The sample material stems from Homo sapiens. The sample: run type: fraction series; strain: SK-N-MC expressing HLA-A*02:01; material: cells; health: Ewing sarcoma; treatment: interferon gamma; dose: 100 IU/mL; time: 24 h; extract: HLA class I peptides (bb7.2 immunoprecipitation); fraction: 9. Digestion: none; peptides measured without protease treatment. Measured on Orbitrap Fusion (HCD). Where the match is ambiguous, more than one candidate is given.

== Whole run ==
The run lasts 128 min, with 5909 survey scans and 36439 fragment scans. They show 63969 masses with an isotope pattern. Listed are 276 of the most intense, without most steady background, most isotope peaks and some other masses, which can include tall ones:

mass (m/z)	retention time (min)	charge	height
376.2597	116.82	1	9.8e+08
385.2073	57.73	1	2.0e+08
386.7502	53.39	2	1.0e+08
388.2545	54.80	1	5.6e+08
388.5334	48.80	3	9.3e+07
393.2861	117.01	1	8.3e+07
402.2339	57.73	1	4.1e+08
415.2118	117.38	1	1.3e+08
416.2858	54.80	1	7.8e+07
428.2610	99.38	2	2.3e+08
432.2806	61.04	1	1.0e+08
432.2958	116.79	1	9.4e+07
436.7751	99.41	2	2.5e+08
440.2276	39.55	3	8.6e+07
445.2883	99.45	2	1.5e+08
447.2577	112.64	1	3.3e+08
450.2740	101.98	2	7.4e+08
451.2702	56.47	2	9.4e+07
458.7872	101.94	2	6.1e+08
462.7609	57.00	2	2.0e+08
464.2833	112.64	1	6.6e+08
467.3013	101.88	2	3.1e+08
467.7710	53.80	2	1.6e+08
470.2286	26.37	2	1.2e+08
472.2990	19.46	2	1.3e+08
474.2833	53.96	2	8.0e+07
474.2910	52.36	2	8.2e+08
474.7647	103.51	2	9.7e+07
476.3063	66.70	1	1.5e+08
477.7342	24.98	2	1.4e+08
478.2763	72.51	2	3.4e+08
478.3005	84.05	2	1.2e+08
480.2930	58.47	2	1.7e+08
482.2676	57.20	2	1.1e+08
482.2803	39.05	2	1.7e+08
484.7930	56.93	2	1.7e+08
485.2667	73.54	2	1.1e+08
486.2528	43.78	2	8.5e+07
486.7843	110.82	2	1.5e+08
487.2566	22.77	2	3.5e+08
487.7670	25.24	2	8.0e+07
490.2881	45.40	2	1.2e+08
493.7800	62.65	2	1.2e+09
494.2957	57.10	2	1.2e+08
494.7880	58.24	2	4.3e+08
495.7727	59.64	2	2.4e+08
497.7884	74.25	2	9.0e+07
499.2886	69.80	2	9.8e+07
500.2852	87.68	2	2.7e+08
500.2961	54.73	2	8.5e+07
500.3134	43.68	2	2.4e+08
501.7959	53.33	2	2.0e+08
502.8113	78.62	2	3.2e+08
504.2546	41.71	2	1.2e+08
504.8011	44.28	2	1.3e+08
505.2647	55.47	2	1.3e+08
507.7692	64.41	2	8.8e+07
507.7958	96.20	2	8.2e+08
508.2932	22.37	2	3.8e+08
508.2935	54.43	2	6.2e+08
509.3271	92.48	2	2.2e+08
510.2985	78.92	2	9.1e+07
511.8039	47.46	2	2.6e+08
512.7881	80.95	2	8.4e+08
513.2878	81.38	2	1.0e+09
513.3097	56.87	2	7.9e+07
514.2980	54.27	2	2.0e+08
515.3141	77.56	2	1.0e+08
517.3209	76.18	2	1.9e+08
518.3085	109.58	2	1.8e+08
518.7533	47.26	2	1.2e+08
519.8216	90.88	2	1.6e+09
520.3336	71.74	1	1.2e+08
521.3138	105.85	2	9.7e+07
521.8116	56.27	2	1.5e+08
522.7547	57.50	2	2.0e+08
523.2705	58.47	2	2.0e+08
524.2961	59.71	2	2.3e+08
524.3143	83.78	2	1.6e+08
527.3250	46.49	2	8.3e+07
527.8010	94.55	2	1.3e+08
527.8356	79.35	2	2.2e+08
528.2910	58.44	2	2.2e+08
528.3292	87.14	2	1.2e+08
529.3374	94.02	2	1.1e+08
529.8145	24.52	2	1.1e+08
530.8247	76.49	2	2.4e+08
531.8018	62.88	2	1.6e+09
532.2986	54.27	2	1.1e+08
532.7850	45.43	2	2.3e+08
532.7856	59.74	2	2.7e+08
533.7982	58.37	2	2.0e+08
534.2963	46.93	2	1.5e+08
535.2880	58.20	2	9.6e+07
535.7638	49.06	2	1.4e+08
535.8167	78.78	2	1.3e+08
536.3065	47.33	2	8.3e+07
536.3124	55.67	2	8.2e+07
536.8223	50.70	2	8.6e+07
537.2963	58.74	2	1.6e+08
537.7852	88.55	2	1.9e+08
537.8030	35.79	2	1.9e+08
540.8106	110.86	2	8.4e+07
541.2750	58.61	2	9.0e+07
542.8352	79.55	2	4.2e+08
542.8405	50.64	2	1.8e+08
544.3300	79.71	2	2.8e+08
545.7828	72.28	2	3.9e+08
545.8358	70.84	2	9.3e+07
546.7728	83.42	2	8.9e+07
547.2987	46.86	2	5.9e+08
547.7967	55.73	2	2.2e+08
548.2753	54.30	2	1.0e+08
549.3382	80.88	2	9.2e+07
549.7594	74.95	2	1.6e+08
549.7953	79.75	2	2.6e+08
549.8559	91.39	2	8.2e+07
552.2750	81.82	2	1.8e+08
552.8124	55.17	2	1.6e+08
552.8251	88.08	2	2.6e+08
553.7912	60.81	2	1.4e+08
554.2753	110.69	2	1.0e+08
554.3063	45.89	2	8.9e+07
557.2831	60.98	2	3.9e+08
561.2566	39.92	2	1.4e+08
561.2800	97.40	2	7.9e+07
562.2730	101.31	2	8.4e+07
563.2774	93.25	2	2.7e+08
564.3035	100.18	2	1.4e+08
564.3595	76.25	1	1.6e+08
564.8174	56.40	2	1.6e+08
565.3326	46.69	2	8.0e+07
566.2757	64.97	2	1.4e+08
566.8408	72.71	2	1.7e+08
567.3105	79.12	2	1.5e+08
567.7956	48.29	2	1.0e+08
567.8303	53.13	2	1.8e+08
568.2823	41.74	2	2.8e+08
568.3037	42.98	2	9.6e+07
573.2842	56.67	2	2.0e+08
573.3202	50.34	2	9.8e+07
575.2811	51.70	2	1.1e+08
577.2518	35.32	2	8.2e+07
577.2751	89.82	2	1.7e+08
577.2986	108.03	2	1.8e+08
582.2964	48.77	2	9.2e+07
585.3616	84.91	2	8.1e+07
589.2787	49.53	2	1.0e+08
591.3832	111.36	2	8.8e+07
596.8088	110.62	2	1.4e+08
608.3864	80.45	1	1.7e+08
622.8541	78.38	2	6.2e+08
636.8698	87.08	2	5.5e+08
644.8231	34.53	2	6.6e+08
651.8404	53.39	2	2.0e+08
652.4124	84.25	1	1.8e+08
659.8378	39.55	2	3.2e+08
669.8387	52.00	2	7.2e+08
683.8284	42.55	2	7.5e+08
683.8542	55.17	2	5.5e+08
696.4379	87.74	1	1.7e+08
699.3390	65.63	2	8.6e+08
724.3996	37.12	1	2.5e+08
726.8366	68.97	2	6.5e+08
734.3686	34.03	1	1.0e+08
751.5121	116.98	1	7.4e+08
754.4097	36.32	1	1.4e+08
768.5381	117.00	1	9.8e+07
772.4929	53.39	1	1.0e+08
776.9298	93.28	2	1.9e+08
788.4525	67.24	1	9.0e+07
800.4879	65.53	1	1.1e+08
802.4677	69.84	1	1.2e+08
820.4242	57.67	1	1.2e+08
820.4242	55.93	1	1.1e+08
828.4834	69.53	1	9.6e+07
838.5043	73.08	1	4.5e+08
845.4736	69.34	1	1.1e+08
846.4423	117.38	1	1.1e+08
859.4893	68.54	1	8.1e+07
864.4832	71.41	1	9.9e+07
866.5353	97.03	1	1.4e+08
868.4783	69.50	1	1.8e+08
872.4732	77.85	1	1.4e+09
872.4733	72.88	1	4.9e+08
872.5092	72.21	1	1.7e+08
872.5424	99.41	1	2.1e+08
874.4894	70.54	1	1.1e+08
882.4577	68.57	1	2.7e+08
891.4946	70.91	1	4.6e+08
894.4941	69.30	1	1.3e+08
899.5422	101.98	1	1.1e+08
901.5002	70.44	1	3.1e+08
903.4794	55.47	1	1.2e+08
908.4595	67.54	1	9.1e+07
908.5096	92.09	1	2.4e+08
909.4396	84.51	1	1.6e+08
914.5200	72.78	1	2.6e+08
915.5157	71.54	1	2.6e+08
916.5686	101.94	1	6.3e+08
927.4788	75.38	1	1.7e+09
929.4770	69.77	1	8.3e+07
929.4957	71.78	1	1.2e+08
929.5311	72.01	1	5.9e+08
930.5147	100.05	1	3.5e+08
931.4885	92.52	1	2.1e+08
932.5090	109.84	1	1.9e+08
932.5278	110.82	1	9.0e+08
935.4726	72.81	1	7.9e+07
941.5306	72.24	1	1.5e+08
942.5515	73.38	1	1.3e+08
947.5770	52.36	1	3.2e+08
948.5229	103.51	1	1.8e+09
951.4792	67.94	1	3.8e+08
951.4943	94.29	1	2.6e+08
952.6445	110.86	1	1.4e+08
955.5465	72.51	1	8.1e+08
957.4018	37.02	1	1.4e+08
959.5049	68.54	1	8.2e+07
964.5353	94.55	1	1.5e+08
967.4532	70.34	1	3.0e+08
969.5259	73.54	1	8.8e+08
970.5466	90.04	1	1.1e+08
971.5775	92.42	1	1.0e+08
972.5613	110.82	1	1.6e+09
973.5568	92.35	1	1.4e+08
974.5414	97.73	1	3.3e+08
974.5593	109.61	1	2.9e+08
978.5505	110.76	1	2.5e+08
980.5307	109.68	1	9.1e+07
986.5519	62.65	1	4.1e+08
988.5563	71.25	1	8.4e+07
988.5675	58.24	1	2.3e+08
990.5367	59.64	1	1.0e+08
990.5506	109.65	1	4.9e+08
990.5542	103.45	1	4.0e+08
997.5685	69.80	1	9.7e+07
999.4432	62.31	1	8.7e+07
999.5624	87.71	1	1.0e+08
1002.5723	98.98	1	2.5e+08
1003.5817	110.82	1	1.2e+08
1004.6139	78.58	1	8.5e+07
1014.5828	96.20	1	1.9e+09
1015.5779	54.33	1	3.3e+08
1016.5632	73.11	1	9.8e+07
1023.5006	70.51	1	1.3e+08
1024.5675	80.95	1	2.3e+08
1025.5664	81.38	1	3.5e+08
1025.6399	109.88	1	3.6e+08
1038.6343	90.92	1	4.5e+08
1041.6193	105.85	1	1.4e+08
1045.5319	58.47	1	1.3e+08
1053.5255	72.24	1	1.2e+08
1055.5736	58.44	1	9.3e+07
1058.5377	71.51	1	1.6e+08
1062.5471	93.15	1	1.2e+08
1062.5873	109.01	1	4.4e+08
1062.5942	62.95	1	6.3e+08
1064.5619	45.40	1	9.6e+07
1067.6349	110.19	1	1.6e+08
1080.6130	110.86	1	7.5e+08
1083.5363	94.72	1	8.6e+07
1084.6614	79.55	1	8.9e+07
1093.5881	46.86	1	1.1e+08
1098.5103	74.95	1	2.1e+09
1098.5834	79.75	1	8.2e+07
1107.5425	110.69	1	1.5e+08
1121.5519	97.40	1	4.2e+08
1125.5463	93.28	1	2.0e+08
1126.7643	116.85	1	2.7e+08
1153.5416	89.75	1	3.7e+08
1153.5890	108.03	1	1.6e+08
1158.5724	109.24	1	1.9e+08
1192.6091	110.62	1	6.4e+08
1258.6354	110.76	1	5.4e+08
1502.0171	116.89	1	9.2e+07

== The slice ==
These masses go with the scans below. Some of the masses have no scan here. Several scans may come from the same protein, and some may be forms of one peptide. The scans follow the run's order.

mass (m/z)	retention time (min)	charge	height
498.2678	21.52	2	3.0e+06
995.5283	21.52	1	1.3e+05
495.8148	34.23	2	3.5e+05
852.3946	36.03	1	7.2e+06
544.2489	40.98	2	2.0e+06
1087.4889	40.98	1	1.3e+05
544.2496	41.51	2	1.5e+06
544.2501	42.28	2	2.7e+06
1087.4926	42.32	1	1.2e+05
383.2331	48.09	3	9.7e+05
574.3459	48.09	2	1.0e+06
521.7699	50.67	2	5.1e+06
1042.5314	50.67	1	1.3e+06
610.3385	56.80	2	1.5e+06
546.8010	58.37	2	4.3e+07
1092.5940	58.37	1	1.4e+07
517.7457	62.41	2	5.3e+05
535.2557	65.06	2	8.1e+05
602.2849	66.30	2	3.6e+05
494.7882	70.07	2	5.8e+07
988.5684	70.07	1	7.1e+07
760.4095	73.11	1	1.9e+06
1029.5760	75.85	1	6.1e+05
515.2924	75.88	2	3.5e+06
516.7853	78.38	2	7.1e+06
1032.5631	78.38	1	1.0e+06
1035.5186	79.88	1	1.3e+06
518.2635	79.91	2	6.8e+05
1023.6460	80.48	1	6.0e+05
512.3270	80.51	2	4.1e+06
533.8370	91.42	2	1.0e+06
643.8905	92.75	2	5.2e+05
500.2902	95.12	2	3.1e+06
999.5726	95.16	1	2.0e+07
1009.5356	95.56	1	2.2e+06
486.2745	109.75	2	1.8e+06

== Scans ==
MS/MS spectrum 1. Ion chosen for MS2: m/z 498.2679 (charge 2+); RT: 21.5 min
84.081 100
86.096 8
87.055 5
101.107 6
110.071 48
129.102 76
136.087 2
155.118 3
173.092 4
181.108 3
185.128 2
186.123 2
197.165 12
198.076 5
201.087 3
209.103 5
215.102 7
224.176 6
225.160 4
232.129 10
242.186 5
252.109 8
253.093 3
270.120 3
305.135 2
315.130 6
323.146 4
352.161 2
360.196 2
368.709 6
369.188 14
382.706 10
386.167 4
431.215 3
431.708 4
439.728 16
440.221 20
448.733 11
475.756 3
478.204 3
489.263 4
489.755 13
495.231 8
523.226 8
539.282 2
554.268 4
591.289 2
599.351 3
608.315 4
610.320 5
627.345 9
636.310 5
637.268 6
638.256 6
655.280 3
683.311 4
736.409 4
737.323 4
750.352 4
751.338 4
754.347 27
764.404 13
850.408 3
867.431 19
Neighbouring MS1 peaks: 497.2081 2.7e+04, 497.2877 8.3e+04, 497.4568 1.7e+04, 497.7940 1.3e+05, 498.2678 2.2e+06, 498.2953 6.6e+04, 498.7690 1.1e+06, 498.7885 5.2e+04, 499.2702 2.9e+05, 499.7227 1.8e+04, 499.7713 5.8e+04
Ion assignments:
84.08,immonium K-NH3
110.07,immonium H
754.35,y7
440.22,y4
867.43,y8
439.73,b8++
369.19,y3
764.40,b7
489.76,prec-NH3++
382.71,b7++
232.13,y2
627.35,b6
252.11,int. HN
86.10,immonium L/I
215.10,y2-NH3
224.18,b2-H2O
101.11,a1
315.13,int. AEN
87.06,immonium N
209.10,int. AH
242.19,b2
610.32,b6-NH3
737.32,y7-NH3
386.17,int. AENA
736.41,a7
554.27,y5
683.31,y6
173.09,int. AE-CO
323.15,int. NAH
489.26,prec-H2O++
225.16,b2-NH3
431.22,b8-NH3++
850.41,y8-NH3
201.09,int. AE
181.11,int. AH-CO
599.35,a6
352.16,y3-NH3
185.13,int. LA
539.28,b5-NH3
Likeliest peptide: KLAENAHNV [0.99]

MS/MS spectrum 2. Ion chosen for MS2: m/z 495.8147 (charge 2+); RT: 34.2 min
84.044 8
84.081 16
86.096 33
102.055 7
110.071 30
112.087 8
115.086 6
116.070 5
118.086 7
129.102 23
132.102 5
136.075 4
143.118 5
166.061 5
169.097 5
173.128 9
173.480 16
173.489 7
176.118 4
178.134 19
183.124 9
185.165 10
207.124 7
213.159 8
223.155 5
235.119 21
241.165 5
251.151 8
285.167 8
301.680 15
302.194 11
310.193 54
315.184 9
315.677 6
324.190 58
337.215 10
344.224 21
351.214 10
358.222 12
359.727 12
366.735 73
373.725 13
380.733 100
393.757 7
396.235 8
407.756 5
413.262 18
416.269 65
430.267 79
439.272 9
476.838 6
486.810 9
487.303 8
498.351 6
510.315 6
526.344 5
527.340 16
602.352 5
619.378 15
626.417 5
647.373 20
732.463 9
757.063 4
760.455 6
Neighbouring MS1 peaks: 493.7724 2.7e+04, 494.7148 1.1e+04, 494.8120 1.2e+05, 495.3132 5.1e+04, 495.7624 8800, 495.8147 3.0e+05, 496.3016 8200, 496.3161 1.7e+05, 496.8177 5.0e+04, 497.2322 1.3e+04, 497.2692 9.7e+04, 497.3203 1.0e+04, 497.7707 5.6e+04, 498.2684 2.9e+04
Ion assignments:
380.73,b7++
430.27,b8++
324.19,b6++
86.10,immonium L/I
110.07,immonium H
235.12,int. PH
647.37,b6
413.26,b4
84.08,immonium K-NH3
619.38,a6
486.81,prec-H2O++
732.46,a7
315.18,b6-H2O++
487.30,prec-NH3++
396.24,b4-NH3
285.17,b3
213.16,y2-H2O
251.15,int. HL
112.09,immonium R-NH3
207.12,int. PH-CO
760.46,b7
315.68,b6-NH3++
510.32,b5
132.10,y1
223.16,int. HL-CO
Likeliest peptide: RAGKPHLVL [0.90]

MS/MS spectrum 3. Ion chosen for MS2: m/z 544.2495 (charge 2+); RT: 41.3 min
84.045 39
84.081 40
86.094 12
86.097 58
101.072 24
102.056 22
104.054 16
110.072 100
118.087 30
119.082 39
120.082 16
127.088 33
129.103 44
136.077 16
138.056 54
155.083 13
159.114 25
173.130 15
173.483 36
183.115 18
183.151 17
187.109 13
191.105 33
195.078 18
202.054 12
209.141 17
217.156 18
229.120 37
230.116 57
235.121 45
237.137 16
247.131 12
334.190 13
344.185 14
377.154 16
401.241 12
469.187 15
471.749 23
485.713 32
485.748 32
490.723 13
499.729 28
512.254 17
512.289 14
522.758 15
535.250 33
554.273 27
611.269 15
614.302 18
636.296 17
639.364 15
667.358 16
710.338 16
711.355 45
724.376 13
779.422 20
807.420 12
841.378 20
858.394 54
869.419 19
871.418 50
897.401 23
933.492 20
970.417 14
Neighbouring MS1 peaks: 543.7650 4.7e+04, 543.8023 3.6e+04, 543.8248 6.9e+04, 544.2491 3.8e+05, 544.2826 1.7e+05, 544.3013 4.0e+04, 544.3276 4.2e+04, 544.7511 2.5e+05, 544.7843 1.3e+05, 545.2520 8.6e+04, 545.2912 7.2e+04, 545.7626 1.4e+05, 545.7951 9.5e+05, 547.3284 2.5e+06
Ion assignments:
110.07,immonium H
230.12,b2
858.39,y7
711.36,y6
84.05,immonium E-H2O
229.12,y2-H2O
535.25,prec-H2O++
485.71,b8++
118.09,y1
101.07,immonium Q
102.06,immonium E
841.38,b7
614.30,y5
512.25,prec-CH4SO++
710.34,b6
377.15,b3
104.05,immonium M
611.27,b5
970.42,b8
334.19,int. PHV
247.13,y2
Likeliest peptide: TQM(ox)PHVMEV [0.99]

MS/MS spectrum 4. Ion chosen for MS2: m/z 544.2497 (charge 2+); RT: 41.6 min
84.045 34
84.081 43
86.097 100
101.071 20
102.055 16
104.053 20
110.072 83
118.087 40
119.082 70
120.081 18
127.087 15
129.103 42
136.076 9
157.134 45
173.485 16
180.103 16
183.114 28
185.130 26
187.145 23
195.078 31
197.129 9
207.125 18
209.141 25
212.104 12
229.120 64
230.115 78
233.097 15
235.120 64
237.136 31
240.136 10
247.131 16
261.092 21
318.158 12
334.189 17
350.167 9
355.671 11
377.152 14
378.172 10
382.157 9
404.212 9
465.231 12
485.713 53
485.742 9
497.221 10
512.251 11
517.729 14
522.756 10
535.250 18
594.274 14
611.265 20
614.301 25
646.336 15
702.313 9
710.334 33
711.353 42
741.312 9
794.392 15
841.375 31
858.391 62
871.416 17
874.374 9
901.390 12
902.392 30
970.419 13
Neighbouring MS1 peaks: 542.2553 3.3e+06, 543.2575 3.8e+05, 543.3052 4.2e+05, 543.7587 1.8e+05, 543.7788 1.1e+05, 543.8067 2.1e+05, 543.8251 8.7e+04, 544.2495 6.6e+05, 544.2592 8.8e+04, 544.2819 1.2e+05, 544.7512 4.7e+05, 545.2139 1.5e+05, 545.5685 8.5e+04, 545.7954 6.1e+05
Same precursor as scan 3 and at about the same time. Shared peaks include scan 3's b7, b8, b8++, y1, y2, y5, y6 and y7.
Ion assignments:
110.07,immonium H
230.12,b2
229.12,y2-H2O
858.39,y7
485.71,b8++
711.35,y6
118.09,y1
84.05,immonium E-H2O
710.33,b6
841.38,b7
614.30,y5
101.07,immonium Q
611.27,b5
104.05,immonium M
535.25,prec-H2O++
334.19,int. PHV
102.06,immonium E
247.13,y2
794.39,y7-CH4SO
646.34,b6-CH4SO
594.27,int. PHVME
377.15,b3
970.42,b8
212.10,b2-H2O
465.23,int. PHVM
355.67,b6++
512.25,prec-CH4SO++
497.22,int. HVME
378.17,y3
382.16,int. M(ox)PH
Likeliest peptide: TQM(ox)PHVMEV [0.99]

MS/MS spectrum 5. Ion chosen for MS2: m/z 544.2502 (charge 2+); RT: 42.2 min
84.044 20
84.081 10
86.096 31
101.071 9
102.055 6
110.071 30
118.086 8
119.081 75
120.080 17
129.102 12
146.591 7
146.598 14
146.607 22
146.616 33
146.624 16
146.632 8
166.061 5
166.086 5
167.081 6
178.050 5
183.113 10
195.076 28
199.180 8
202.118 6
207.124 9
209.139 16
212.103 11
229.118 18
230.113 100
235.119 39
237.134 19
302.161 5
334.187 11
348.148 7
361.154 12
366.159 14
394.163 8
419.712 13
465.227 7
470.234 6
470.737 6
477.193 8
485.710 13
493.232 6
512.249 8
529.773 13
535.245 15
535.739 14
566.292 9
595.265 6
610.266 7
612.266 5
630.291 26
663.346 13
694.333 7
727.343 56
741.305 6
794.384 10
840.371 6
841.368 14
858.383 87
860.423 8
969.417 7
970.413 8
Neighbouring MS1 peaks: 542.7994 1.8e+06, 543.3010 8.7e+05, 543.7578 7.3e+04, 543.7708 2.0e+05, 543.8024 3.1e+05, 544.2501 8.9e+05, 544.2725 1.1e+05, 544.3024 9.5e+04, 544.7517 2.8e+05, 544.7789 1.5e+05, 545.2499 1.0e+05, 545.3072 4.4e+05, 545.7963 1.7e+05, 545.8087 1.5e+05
The same precursor as scan 4. A modification may sit on another residue here, which would move the fragments between the two sites. Recurring here: that scan's b2, b7, b8, b8++, y1 and y7.
Ion assignments:
230.11,b2
858.38,y7
727.34,y6
235.12,int. PH
110.07,immonium H
630.29,y5
84.04,immonium E-H2O
237.13,int. HV
229.12,y2-H2O
209.14,int. HV-CO
535.25,prec-H2O++
366.16,int. MPH
535.74,prec-NH3++
841.37,b7
663.35,y6-CH4SO
485.71,b8++
361.15,b3
212.10,b2-H2O
334.19,int. PHV
794.38,y7-CH4SO
566.29,y5-CH4SO
207.12,int. PH-CO
101.07,immonium Q
394.16,y3
118.09,y1
512.25,prec-CH4SO++
477.19,b8-NH3++
970.41,b8
465.23,int. MPHV
610.27,int. PHVM(ox)E
694.33,b6
969.42,y8-NH3
493.23,y4
102.06,immonium E
202.12,a2
595.27,b5
840.37,y7-H2O
Likeliest peptide: TQMPHVM(ox)EV [0.99]

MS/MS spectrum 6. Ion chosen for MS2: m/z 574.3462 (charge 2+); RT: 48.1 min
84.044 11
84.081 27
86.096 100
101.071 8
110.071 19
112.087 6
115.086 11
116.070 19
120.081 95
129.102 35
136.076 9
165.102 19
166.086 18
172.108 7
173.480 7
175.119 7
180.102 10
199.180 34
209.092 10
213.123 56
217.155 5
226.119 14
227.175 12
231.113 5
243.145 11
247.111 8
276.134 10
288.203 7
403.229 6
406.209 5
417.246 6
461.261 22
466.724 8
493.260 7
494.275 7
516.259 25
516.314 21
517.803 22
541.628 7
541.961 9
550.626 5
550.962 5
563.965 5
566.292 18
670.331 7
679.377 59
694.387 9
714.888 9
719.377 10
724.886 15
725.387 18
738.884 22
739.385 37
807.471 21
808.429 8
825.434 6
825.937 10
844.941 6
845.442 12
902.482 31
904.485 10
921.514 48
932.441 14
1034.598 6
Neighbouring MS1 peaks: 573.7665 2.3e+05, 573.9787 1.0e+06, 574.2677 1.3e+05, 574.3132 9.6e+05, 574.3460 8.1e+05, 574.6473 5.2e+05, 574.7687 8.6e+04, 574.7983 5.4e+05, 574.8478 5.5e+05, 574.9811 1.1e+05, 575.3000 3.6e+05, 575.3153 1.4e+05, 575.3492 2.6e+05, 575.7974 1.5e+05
Ion assignments:
86.10,immonium L/I
679.38,y5
921.51,y7
199.18,a2
84.08,immonium K-NH3
517.80,y8++
461.26,y7++
516.31,y4
807.47,y6
227.18,b2
84.04,immonium E-H2O
904.49,y7-NH3
136.08,immonium Y
288.20,y2
1034.60,y8
417.25,y3
112.09,immonium R-NH3
406.21,int. NKY
Likeliest peptide: ILNKYVERI [0.99]

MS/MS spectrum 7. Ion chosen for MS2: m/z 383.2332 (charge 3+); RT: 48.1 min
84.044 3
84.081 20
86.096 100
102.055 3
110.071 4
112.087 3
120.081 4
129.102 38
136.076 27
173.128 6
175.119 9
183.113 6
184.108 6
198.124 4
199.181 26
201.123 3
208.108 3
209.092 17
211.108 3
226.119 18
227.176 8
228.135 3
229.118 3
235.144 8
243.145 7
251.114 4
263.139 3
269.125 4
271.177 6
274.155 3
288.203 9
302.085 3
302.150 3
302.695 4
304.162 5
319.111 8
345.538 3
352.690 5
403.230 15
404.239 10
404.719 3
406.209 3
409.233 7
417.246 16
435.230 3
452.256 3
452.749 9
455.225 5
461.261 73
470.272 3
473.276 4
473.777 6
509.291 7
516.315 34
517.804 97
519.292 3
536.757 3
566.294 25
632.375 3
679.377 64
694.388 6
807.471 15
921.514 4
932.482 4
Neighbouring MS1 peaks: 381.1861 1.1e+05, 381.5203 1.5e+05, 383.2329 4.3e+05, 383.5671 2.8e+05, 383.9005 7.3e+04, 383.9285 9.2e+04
Same neutral mass as scan 6, in a different charge state and at about the same time. Recurring here: that scan's y2, y3, y4, y5, y6, y7, y7++ and y8++.
Ion assignments:
86.10,immonium L/I
517.80,y8++
461.26,y7++
679.38,y5
516.32,y4
136.08,immonium Y
199.18,a2
84.08,immonium K-NH3
417.25,y3
807.47,y6
404.24,y6++
452.75,y7-NH3++
288.20,y2
227.18,b2
235.14,int. YV-CO
243.15,int. NK
509.29,y8-NH3++
271.18,y2-NH3
921.51,y7
112.09,immonium R-NH3
228.14,int. LN
84.04,immonium E-H2O
406.21,int. NKY
519.29,int. LNKY
211.11,int. VE-H2O
263.14,int. YV
452.26,y7-H2O++
229.12,int. VE
102.06,immonium E
201.12,int. VE-CO
632.38,b5
345.54,y8+++
Likeliest peptide: ILNKYVERI [0.99]

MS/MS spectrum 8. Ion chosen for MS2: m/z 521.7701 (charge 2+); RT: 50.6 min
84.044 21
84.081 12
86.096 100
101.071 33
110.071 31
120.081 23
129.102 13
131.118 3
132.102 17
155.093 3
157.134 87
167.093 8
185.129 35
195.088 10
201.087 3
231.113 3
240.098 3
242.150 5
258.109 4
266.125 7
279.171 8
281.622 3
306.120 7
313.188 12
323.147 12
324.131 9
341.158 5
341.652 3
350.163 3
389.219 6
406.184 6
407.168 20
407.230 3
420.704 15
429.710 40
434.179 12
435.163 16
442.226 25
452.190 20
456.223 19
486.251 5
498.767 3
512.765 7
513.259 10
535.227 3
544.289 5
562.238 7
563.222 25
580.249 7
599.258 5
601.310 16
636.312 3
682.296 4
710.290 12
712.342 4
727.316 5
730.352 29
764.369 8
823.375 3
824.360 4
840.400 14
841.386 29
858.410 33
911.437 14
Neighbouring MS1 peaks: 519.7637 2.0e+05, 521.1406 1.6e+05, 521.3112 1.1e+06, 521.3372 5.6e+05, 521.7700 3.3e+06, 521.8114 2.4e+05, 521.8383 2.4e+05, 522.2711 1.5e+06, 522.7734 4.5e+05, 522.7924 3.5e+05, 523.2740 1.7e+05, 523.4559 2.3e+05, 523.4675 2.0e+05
Ion assignments:
86.10,immonium L/I
157.13,a2
429.71,y7++
185.13,b2
101.07,immonium Q
858.41,y7
110.07,immonium H
841.39,y7-NH3
730.35,y6
442.23,b4
120.08,immonium F
84.04,immonium E-H2O
452.19,int. QEGH
456.22,b8++
132.10,y1
601.31,y5
420.70,y7-H2O++
911.44,b8
840.40,y7-H2O
323.15,int. GHQ
313.19,b3
513.26,prec-NH3++
195.09,int. GH
324.13,int. EGH
764.37,b7
279.17,y2
167.09,int. GH-CO
512.77,prec-H2O++
306.12,int. EGH-H2O
266.13,int. HQ
389.22,y3-H2O
486.25,y8++
544.29,y4
242.15,int. LQ
258.11,int. QE
712.34,y6-H2O
407.23,y3
240.10,int. QE-H2O
636.31,b6
Likeliest peptide: ALQEGHQFL [0.99]

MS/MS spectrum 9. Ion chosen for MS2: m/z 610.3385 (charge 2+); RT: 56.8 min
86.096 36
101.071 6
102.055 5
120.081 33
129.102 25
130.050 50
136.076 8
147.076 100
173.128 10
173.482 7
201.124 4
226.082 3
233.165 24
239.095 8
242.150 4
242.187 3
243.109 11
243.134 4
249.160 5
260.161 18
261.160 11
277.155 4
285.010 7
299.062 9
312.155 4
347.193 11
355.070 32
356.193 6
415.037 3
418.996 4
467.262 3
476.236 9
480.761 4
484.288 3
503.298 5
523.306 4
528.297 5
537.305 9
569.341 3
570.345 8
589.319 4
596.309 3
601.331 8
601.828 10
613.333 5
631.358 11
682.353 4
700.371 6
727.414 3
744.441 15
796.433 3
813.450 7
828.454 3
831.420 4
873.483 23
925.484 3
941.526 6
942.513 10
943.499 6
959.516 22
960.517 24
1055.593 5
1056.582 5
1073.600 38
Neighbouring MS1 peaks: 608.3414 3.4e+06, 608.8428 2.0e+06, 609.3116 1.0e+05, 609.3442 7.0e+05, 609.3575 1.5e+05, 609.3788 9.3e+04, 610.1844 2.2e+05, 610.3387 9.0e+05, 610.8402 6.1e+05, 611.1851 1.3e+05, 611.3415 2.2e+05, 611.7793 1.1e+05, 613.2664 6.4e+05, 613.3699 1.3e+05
Ion assignments:
147.08,y1
130.05,y1-NH3
1073.60,b9
86.10,immonium L/I
120.08,immonium F
960.52,b8
233.17,a2
873.48,b7
959.52,y8
260.16,y2
744.44,b6
243.11,int. NQ
347.19,y3
261.16,b2
631.36,b5
601.83,prec-NH3++
173.13,int. SL-CO
942.51,b8-H2O
476.24,y4
537.31,b9++
601.33,prec-H2O++
101.07,immonium Q
356.19,int. NQL
1056.58,b9-NH3
503.30,b4
528.30,b9-H2O++
1055.59,b9-H2O
102.06,immonium E
589.32,y5
243.13,y2-NH3
201.12,int. SL
831.42,y7
242.15,y2-H2O
480.76,b8++
484.29,int. LKNQ
727.41,b6-NH3
242.19,int. LK
Likeliest peptide: FLKNQLESLQ [0.99]

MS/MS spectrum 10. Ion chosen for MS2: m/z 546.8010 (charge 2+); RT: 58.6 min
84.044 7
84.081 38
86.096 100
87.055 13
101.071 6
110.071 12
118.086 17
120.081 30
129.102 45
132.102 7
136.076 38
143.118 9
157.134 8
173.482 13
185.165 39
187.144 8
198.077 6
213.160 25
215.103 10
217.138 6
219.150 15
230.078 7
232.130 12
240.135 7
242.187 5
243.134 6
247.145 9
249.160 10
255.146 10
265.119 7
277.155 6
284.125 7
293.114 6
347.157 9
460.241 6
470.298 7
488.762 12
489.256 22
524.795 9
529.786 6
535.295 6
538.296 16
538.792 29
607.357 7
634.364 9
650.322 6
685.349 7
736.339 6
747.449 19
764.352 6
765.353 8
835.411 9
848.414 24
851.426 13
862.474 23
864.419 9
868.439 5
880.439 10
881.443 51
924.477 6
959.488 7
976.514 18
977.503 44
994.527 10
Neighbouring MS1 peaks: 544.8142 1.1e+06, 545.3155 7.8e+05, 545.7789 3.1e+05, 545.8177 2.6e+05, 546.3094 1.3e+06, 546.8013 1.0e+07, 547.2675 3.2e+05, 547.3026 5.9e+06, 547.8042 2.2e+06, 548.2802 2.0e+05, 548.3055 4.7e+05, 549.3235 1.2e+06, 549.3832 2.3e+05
Ion assignments:
86.10,immonium L/I
185.17,a2
136.08,immonium Y
84.08,immonium K-NH3
213.16,b2
118.09,y1
87.06,immonium N
232.13,y2
215.10,y2-NH3
880.44,y7
347.16,y3
470.30,b4
84.04,immonium E-H2O
460.24,y4
Likeliest peptide: VLKEYLDNV [0.90]

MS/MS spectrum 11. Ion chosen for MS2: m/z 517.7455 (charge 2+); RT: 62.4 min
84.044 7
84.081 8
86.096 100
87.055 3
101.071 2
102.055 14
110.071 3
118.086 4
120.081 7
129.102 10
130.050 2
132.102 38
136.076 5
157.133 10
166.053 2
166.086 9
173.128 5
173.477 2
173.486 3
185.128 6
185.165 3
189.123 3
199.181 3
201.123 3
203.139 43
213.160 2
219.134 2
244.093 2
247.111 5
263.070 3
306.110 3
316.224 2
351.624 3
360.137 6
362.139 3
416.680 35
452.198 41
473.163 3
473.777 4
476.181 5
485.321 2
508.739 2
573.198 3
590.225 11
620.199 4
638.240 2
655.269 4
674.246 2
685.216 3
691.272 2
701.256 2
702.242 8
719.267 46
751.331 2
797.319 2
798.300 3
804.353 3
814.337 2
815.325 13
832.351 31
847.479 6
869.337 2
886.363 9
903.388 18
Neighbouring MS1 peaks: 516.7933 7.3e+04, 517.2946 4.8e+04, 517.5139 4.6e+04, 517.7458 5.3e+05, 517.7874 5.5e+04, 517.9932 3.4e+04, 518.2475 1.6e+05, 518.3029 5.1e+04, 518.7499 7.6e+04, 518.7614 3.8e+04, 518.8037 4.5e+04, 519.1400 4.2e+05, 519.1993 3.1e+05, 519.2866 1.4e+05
Ion assignments:
86.10,immonium L/I
719.27,b6
203.14,y2
132.10,y1
832.35,b7
903.39,b8
102.06,immonium E
815.33,b7-NH3
590.23,b5
886.36,b8-NH3
702.24,b6-NH3
84.04,immonium E-H2O
185.13,y2-H2O
247.11,b2
476.18,b4
655.27,b6-CH4SO
263.07,int. M(ox)D
473.16,int. DNNE
87.06,immonium N
804.35,a7
573.20,b5-NH3
362.14,b3
691.27,a6
244.09,int. NE
508.74,prec-H2O++
701.26,b6-H2O
316.22,y3
814.34,b7-H2O
Likeliest peptide: VM(ox)DNNELAL [0.99]

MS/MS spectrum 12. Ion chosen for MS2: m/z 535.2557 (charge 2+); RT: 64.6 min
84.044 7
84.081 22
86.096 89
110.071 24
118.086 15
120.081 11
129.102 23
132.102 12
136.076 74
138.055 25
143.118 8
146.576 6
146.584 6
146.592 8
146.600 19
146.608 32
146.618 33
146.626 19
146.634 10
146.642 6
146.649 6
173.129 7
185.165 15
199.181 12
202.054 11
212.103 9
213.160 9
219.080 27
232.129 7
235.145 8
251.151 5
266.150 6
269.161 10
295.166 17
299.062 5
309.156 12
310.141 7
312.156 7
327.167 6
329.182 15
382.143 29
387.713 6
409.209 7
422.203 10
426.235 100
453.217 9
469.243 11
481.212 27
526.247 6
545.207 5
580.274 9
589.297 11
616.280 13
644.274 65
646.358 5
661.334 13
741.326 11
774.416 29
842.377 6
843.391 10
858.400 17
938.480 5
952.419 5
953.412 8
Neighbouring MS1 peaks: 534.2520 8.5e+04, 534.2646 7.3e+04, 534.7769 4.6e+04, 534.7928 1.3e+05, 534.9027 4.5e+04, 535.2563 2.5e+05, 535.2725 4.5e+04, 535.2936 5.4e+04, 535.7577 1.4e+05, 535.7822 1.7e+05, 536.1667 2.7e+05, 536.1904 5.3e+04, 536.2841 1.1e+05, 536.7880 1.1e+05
Ion assignments:
426.24,y4
136.08,immonium Y
644.27,b5
382.14,b3
219.08,b2
481.21,b4
118.09,y1
329.18,y3
616.28,a5
309.16,int. PPN
589.30,y5
741.33,b6
453.22,a4
580.27,b5-CH4SO
232.13,y2
312.16,y3-NH3
409.21,y4-NH3
526.25,prec-H2O++
952.42,b8
Likeliest peptide: AM(ox)YVYPPNV [0.99]

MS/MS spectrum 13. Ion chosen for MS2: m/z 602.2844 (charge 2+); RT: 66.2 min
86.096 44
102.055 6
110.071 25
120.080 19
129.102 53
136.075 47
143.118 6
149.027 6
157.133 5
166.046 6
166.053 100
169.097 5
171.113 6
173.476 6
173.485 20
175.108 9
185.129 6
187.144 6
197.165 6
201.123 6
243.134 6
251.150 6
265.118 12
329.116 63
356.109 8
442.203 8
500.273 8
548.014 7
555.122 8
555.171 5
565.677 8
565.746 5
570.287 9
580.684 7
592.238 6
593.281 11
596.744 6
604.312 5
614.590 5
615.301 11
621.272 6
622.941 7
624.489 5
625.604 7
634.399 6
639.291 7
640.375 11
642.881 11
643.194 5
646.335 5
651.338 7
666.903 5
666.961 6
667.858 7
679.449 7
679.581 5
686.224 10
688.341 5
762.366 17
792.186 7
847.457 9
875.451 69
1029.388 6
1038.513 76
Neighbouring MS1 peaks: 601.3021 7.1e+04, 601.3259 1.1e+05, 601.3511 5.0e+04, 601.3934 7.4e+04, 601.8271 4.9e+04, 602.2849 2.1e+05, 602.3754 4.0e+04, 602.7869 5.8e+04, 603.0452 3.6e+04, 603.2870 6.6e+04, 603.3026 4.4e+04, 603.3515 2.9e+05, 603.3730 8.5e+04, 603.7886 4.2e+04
Ion assignments:
166.05,y1
1038.51,b8
875.45,b7
329.12,y2
136.08,immonium Y
86.10,immonium L/I
120.08,immonium F
762.37,b6
265.12,y2-CH4SO
593.28,prec-H2O++
615.30,b5
847.46,a7
570.29,prec-CH4SO++
442.20,y3
500.27,b4
243.13,int. LE
102.06,immonium E
Likeliest peptide: KLEEDFLYM(ox) [0.99]

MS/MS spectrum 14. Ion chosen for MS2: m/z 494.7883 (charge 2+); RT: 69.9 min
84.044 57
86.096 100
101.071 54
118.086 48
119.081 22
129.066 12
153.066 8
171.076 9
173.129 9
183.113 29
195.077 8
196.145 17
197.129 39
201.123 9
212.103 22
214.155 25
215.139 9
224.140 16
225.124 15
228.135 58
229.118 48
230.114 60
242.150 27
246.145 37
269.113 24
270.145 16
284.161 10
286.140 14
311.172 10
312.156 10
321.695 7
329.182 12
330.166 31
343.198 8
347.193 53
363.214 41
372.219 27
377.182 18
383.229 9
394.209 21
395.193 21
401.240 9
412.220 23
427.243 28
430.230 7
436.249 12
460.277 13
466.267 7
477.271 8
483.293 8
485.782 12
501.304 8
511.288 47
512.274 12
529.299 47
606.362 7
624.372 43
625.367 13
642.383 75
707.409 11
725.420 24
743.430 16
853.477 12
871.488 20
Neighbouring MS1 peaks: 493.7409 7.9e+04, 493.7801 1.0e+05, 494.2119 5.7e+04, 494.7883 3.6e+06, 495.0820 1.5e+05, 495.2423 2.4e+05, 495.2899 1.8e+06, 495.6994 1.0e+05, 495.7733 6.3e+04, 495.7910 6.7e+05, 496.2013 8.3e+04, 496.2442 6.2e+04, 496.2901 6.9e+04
Ion assignments:
86.10,immonium L/I
642.38,b6
230.11,int. TQ
228.14,y2-H2O
84.04,immonium Q-NH3
101.07,a1
347.19,y3
229.12,y2-NH3
118.09,y1
511.29,b5-H2O
529.30,b5
624.37,b6-H2O
197.13,int. IT-H2O
246.15,y2
330.17,y3-NH3
183.11,int. LS-H2O
242.15,b2
214.16,a2
725.42,b7-H2O
412.22,b4-H2O
212.10,int. TQ-H2O
871.49,b8
224.14,b2-H2O
743.43,b7
225.12,b2-NH3
460.28,y4
485.78,prec-H2O++
329.18,b3
853.48,b8-H2O
512.27,b5-NH3
312.16,b3-NH3
311.17,b3-H2O
215.14,int. IT
201.12,int. LS
401.24,int. LSTV
173.13,int. LS-CO
501.30,a5
343.20,int. ITQ
430.23,b4
Likeliest peptide: QLSTVITQV [0.99]

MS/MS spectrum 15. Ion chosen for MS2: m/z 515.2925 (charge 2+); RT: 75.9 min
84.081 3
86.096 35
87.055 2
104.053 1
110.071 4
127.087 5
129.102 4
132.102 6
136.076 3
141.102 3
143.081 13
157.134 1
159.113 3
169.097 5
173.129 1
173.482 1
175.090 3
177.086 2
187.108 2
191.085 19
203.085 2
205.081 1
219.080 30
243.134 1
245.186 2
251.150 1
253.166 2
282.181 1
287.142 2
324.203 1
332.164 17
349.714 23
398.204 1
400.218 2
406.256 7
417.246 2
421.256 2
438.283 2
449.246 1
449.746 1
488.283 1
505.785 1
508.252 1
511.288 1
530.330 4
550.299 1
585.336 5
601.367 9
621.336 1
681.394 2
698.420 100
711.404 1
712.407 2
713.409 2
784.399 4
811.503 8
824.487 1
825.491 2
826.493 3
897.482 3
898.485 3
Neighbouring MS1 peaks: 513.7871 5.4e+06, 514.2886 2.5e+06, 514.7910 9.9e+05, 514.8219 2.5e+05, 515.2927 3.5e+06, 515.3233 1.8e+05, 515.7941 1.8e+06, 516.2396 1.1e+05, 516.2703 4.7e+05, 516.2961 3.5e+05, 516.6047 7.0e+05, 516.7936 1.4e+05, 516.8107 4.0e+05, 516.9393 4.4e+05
Ion assignments:
698.42,y6
86.10,immonium L/I
219.08,b2
349.71,y6++
191.09,a2
332.16,b3
601.37,y5
811.50,y7
406.26,y7++
132.10,y1
169.10,int. PA
530.33,y4
898.49,b8
141.10,int. PA-CO
438.28,int. PALR
417.25,y3
400.22,y3-NH3
681.39,y6-NH3
282.18,int. IPA
449.75,b8++
243.13,y2-H2O
104.05,immonium M
Likeliest peptide: SMIPALREL [0.99]
Apparently also in the isolation window: AMLTVLHEI (2+), giving b2 203.09, y3 398.20, y4 511.29, y6 711.40, y7 824.49

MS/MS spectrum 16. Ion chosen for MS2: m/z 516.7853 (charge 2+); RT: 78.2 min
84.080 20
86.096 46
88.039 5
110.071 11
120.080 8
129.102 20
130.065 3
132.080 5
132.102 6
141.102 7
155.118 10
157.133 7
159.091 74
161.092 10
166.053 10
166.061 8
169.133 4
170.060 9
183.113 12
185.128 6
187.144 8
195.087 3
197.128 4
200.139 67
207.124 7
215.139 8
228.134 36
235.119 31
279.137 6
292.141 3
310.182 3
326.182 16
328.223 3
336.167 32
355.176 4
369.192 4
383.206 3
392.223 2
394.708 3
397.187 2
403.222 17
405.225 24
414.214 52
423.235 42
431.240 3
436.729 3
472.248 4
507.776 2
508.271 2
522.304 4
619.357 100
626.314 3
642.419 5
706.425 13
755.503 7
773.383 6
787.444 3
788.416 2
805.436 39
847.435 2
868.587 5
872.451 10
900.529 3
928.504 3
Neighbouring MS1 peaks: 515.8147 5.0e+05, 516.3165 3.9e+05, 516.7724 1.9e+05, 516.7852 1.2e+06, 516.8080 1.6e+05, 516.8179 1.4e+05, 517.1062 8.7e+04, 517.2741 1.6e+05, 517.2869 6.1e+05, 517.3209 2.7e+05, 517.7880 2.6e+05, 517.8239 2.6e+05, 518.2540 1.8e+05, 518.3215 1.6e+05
Ion assignments:
619.36,y6
159.09,immonium W
200.14,a2
414.21,b3
86.10,immonium L/I
423.24,y4
805.44,y7
228.13,b2
235.12,int. PH
405.23,y4-H2O
403.22,y7++
326.18,y3
110.07,immonium H
207.12,int. PH-CO
132.10,y1
169.13,int. PV-CO
197.13,int. PV
522.30,y5
431.24,int. PVPH
292.14,int. PHG
383.21,int. WPV
195.09,int. HG
310.18,y6++
397.19,b3-NH3
508.27,prec-NH3++
507.78,prec-H2O++
Likeliest peptide: NLWPVPHGL [0.99]

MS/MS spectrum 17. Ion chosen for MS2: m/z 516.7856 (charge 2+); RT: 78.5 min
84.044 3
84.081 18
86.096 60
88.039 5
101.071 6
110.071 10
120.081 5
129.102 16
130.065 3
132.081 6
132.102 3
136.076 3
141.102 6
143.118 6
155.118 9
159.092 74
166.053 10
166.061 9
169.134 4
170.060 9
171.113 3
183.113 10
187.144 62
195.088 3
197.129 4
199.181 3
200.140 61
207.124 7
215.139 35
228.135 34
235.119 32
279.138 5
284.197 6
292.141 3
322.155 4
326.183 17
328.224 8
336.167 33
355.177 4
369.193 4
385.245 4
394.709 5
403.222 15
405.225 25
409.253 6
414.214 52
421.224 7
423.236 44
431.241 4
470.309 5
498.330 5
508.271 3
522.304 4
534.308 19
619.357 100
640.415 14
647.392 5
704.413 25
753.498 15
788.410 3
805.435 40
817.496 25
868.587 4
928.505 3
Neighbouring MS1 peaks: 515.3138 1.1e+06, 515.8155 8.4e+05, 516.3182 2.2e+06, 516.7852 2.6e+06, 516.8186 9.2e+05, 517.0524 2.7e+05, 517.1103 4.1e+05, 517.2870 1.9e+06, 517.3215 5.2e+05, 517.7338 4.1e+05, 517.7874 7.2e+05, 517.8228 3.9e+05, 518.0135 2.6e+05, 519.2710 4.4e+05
Same precursor as scan 16 and at about the same time. Recurring here: that scan's b3, y1, y3, y4, y5, y6, y7 and y7++.
Ion assignments:
619.36,y6
159.09,immonium W
200.14,a2
86.10,immonium L/I
414.21,b3
423.24,y4
805.44,y7
228.14,b2
235.12,int. PH
405.23,y4-H2O
326.18,y3
403.22,y7++
110.07,immonium H
207.12,int. PH-CO
522.30,y5
169.13,int. PV-CO
197.13,int. PV
431.24,int. PVPH
171.11,y2-H2O
195.09,int. HG
132.10,y1
508.27,prec-NH3++
292.14,int. PHG
Likeliest peptide: NLWPVPHGL [0.99]

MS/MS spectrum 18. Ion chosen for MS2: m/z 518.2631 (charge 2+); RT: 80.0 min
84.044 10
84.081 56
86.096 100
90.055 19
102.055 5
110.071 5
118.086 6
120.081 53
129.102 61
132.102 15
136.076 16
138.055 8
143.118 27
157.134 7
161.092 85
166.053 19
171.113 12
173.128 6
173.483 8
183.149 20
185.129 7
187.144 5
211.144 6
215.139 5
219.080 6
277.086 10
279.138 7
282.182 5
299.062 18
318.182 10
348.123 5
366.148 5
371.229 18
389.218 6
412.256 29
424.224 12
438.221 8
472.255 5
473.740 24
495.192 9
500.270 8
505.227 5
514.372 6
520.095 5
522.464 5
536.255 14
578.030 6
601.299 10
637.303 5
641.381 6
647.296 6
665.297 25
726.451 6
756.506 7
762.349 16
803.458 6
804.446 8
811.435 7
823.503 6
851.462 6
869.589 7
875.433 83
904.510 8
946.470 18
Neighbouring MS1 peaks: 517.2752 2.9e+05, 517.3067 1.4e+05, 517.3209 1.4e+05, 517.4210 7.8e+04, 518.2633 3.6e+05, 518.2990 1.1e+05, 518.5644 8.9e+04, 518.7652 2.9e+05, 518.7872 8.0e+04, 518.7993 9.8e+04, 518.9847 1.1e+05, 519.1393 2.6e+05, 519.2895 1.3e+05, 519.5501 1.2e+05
Ion assignments:
86.10,immonium L/I
161.09,y2
875.43,b8
120.08,immonium F
143.12,a2
665.30,b6
183.15,int. PI-CO
90.06,y1
371.23,y4
946.47,b9
762.35,b7
536.26,b5
171.11,b2
277.09,int. M(ox)E
318.18,b3
601.30,b6-CH4SO
84.04,immonium E-H2O
495.19,int. FAM(ox)E
500.27,y5
185.13,int. IA
811.44,b8-CH4SO
157.13,int. IA-CO
211.14,int. PI
219.08,int. AM(ox)
389.22,b4
637.30,a6
282.18,int. PIA
348.12,int. AM(ox)E
366.15,int. FAM(ox)
102.06,immonium E
472.26,b5-CH4SO
Likeliest peptide: GLFAM(ox)EPIAA [0.99]

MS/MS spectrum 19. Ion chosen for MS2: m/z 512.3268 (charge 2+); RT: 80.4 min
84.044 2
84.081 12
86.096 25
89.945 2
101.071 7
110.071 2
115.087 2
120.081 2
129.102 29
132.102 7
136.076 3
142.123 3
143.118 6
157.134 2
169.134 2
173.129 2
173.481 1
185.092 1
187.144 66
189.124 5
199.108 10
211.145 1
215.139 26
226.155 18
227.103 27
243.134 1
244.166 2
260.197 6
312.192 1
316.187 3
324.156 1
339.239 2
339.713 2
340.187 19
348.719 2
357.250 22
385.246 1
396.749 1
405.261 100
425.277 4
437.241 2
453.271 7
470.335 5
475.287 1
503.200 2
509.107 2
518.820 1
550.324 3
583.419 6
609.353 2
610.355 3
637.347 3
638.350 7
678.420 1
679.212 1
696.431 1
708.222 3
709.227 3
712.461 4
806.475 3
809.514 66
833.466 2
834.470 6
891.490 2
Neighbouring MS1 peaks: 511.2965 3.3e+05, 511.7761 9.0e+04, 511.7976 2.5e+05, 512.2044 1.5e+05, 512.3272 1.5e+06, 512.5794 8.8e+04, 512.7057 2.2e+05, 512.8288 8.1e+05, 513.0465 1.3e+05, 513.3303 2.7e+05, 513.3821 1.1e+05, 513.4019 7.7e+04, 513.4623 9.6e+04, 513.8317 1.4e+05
Ion assignments:
405.26,y7++
809.51,y7
187.14,a2
227.10,int. PE
215.14,b2
86.10,immonium L/I
357.25,y3
340.19,int. IPE
226.16,int. PK
84.08,immonium K-NH3
199.11,int. PE-CO
453.27,int. IPEI
132.10,y1
583.42,y5
260.20,y2
470.34,y4
712.46,y6
550.32,int. PEILP
84.04,immonium E-H2O
339.24,y3-H2O
211.15,int. IP
243.13,int. EI
396.75,y7-NH3++
678.42,int. PEILPK
312.19,b3
Likeliest peptide: TIPEILPKL [0.99]

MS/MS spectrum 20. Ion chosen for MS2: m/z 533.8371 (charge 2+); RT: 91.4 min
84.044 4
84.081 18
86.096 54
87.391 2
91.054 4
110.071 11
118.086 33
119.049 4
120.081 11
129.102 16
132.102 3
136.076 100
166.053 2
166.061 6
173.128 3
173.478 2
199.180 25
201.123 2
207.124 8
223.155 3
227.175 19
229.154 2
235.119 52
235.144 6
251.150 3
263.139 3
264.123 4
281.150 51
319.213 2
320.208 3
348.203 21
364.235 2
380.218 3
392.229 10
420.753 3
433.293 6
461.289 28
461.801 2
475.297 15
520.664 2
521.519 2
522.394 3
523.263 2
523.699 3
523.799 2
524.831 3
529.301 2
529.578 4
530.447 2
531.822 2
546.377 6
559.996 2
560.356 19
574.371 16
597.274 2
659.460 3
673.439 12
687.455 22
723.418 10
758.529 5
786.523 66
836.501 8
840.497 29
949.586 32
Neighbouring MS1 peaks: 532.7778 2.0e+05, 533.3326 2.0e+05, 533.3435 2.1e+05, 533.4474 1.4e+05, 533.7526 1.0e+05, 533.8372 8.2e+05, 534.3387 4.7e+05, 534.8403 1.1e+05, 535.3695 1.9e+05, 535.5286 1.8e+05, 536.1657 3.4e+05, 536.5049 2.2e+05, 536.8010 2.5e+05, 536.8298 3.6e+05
Ion assignments:
136.08,immonium Y
786.52,b7
86.10,immonium L/I
235.12,int. PH
281.15,y2
118.09,y1
949.59,b8
840.50,y7
461.29,b4
199.18,a2
687.46,b6
348.20,int. LPH
560.36,int. PHILV
227.18,b2
574.37,b5
475.30,b8++
110.07,immonium H
723.42,int. PHILVY
207.12,int. PH-CO
546.38,a5
433.29,a4
758.53,a7
251.15,int. HI
524.83,prec-H2O++
263.14,y2-H2O
380.22,y3
420.75,y7++
659.46,a6
223.16,int. HI-CO
364.24,int. HIL
Likeliest peptide: LLPHILVYV [0.99]

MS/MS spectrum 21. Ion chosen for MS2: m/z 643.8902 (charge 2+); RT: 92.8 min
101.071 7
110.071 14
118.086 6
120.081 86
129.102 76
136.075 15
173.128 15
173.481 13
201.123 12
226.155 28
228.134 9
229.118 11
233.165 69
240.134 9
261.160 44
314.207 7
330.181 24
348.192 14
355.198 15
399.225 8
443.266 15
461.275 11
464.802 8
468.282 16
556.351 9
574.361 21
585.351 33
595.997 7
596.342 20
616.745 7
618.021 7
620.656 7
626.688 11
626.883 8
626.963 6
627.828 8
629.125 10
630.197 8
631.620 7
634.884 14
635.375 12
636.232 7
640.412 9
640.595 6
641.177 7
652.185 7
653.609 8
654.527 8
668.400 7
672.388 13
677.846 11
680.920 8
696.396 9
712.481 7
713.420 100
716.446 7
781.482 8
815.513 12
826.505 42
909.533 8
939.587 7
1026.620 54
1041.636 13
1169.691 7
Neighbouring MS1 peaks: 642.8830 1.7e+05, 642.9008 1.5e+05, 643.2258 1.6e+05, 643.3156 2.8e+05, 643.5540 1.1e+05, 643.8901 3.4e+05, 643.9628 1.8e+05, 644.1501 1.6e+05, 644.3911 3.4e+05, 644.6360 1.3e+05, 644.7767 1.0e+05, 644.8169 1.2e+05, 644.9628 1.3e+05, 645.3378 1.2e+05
Ion assignments:
713.42,y6
120.08,immonium F
233.17,a2
1026.62,y9
261.16,b2
826.51,y7
585.35,b10++
226.16,int. PK
330.18,b3-H2O
574.36,b5
596.34,int. PKELQ
468.28,int. LPKE
173.13,int. LS-CO
355.20,int. PKE
443.27,b4-H2O
348.19,b3
634.88,prec-H2O++
1041.64,b9
201.12,int. LS
635.38,prec-NH3++
461.28,b4
229.12,y2-NH3
228.13,y2-H2O
696.40,y6-NH3
556.35,b5-H2O
939.59,y8
101.07,immonium Q
1169.69,b10
314.21,int. LSI
118.09,y1
Likeliest peptide: FLSILPKELQV [0.99]

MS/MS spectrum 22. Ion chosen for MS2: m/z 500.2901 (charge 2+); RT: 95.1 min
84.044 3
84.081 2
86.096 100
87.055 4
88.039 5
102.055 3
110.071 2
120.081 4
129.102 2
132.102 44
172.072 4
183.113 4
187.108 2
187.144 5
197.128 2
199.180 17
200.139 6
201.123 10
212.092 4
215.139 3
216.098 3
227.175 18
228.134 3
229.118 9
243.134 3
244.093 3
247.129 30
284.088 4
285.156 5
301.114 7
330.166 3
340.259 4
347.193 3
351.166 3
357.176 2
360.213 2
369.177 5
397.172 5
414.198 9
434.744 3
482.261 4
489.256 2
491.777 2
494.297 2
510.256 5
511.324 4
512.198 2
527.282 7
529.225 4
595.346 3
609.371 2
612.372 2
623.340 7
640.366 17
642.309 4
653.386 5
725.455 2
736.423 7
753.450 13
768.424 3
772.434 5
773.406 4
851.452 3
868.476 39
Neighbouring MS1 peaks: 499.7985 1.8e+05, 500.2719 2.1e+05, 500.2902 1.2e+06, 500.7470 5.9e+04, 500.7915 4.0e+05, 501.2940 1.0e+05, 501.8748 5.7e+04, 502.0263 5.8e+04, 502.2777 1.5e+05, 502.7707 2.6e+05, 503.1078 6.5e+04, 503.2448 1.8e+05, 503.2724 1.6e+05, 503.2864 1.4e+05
Ion assignments:
86.10,immonium L/I
132.10,y1
868.48,b8
247.13,y2
227.18,b2
199.18,a2
640.37,b6
753.45,b7
414.20,int. IGNE
229.12,y2-H2O
301.11,int. GNE
623.34,b6-NH3
736.42,b7-NH3
88.04,immonium D
285.16,int. IGN
172.07,int. GN
642.31,y6-H2O
773.41,y7
511.32,b5
340.26,b3
87.06,immonium N
84.04,immonium E-H2O
851.45,b8-NH3
243.13,int. EL
102.06,immonium E
215.14,int. EL-CO
244.09,int. NE
216.10,int. NE-CO
360.21,y3
612.37,a6
357.18,int. NEL
494.30,b5-NH3
725.46,a7
491.78,prec-NH3++
489.26,y4
Likeliest peptide: ILIGNELDL [0.99]

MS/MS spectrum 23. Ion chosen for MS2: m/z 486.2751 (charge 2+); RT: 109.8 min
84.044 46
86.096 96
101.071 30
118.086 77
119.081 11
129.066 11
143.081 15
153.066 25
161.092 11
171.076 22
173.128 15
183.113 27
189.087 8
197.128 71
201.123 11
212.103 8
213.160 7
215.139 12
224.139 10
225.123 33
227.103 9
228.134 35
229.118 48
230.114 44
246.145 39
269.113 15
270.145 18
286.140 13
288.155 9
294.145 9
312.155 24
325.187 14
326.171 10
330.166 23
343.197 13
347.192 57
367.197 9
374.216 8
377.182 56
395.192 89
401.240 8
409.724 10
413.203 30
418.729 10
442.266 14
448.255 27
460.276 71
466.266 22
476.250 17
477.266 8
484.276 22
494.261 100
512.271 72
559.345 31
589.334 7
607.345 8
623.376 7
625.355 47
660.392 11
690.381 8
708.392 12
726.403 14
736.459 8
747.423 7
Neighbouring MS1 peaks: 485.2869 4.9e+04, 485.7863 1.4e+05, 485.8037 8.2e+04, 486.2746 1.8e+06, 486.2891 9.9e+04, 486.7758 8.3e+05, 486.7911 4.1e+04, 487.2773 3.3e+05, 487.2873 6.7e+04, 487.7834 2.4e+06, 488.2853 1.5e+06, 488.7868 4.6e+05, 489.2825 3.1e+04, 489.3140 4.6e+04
Relative to scan 14, this peptide measures about 17.03 Da lighter. Shared peaks include that scan's y1, y2, y3 and y4. Moved by the same mass: scan 14's b2 to 225.12, b3 to 312.16, b4 to 413.20, b5 to 512.27, b6 to 625.36.
Ion assignments:
494.26,b5-H2O
86.10,immonium L/I
395.19,b4-H2O
118.09,y1
512.27,b5
197.13,a2
460.28,y4
347.19,y3
229.12,y2-NH3
625.36,b6
84.04,a1
230.11,int. TQ
246.15,y2
228.13,y2-H2O
225.12,b2
559.35,y5
101.07,immonium Q
413.20,b4
183.11,int. LS-H2O
312.16,b3
330.17,y3-NH3
171.08,int. ST-H2O
484.28,a5
270.15,int. STV-H2O
173.13,int. LS-CO
726.40,b7
325.19,int. ITQ-H2O
442.27,y4-H2O
343.20,int. ITQ
708.39,b7-H2O
215.14,int. IT
201.12,int. LS
161.09,int. ST-CO
660.39,y6
288.16,int. STV
294.15,b3-H2O
401.24,int. LSTV
189.09,int. ST
477.27,prec-H2O++
607.35,b6-H2O
212.10,int. TQ-H2O
213.16,int. VI
747.42,y7
Likeliest peptide: (pyro)-QLSTVITQV [0.99]

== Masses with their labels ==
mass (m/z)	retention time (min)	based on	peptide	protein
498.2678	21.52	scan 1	KLAENAHNV	RYR2 (or a close relative)
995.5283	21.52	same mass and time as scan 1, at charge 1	KLAENAHNV	RYR2 (or a close relative)
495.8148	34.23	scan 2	RAGKPHLVL	PLS3
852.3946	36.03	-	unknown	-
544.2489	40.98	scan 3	TQM(ox)PHVMEV	RYR2
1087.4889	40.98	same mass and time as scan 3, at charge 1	TQM(ox)PHVMEV	RYR2
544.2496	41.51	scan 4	TQM(ox)PHVMEV	RYR2
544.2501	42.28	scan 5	TQMPHVM(ox)EV	RYR2
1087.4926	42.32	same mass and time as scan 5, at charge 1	TQMPHVM(ox)EV	RYR2
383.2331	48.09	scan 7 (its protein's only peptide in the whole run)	ILNKYVERI	SKIC3 (rests on one peptide)
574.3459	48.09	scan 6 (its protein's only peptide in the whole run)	ILNKYVERI	SKIC3 (rests on one peptide)
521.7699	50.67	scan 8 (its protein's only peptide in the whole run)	ALQEGHQFL	NUDT2 (rests on one peptide)
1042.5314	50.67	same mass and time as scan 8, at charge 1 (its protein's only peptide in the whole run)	ALQEGHQFL	NUDT2 (rests on one peptide)
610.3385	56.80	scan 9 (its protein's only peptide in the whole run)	FLKNQLESLQ	SLC35A4 (rests on one peptide)
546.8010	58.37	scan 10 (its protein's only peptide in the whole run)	VLKEYLDNV	ABCD3 (rests on one peptide)
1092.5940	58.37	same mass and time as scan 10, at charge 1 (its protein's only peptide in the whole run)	VLKEYLDNV	ABCD3 (rests on one peptide)
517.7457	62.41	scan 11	VM(ox)DNNELAL	RYR2 (or a close relative)
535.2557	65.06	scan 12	AM(ox)YVYPPNV	PIK3CA
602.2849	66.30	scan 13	KLEEDFLYM(ox)	RYR2
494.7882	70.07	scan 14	QLSTVITQV	ATR
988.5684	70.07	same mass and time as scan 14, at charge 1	QLSTVITQV	ATR
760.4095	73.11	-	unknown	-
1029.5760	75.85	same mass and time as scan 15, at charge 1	SMIPALREL	ATR
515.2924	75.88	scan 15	SMIPALREL	ATR
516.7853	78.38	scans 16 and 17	NLWPVPHGL	PIK3CA
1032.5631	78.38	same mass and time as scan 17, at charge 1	NLWPVPHGL	PIK3CA
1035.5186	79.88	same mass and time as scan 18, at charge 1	GLFAM(ox)EPIAA	SETD1B (or a close relative)
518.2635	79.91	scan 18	GLFAM(ox)EPIAA	SETD1B (or a close relative)
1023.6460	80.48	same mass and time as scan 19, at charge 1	TIPEILPKL	PIK3CA
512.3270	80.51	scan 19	TIPEILPKL	PIK3CA
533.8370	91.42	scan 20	LLPHILVYV	ATR
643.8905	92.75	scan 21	FLSILPKELQV	ZKSCAN1
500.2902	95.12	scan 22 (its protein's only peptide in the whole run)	ILIGNELDL	MRPL21 (rests on one peptide)
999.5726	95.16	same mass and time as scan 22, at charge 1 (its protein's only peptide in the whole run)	ILIGNELDL	MRPL21 (rests on one peptide)
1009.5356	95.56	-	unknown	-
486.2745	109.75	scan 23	(pyro)-QLSTVITQV	ATR

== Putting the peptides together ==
- Scans 1, 3, 4, 5, 11 and 13: 4 peptides of Ryanodine receptor 2 (RYR2, Q92736). These scans cover residues 998-1006, 2247-2255, 3229-3237 and 3681-3689 of its 4967 residues. 2 of the peptides could also come from a close relative.
- Scans 12, 16, 17 and 19: 3 peptides of Phosphatidylinositol 4,5-bisphosphate 3-kinase catalytic subunit alpha isoform (PIK3CA, P42336). These scans cover residues 163-171, 444-452 and 560-568 of its 1068 residues.
- Scans 14, 15, 20 and 23: 3 peptides of Serine/threonine-protein kinase ATR (ATR, Q13535). These scans cover residues 10-18, 1528-1536 and 1748-1756 of its 2644 residues.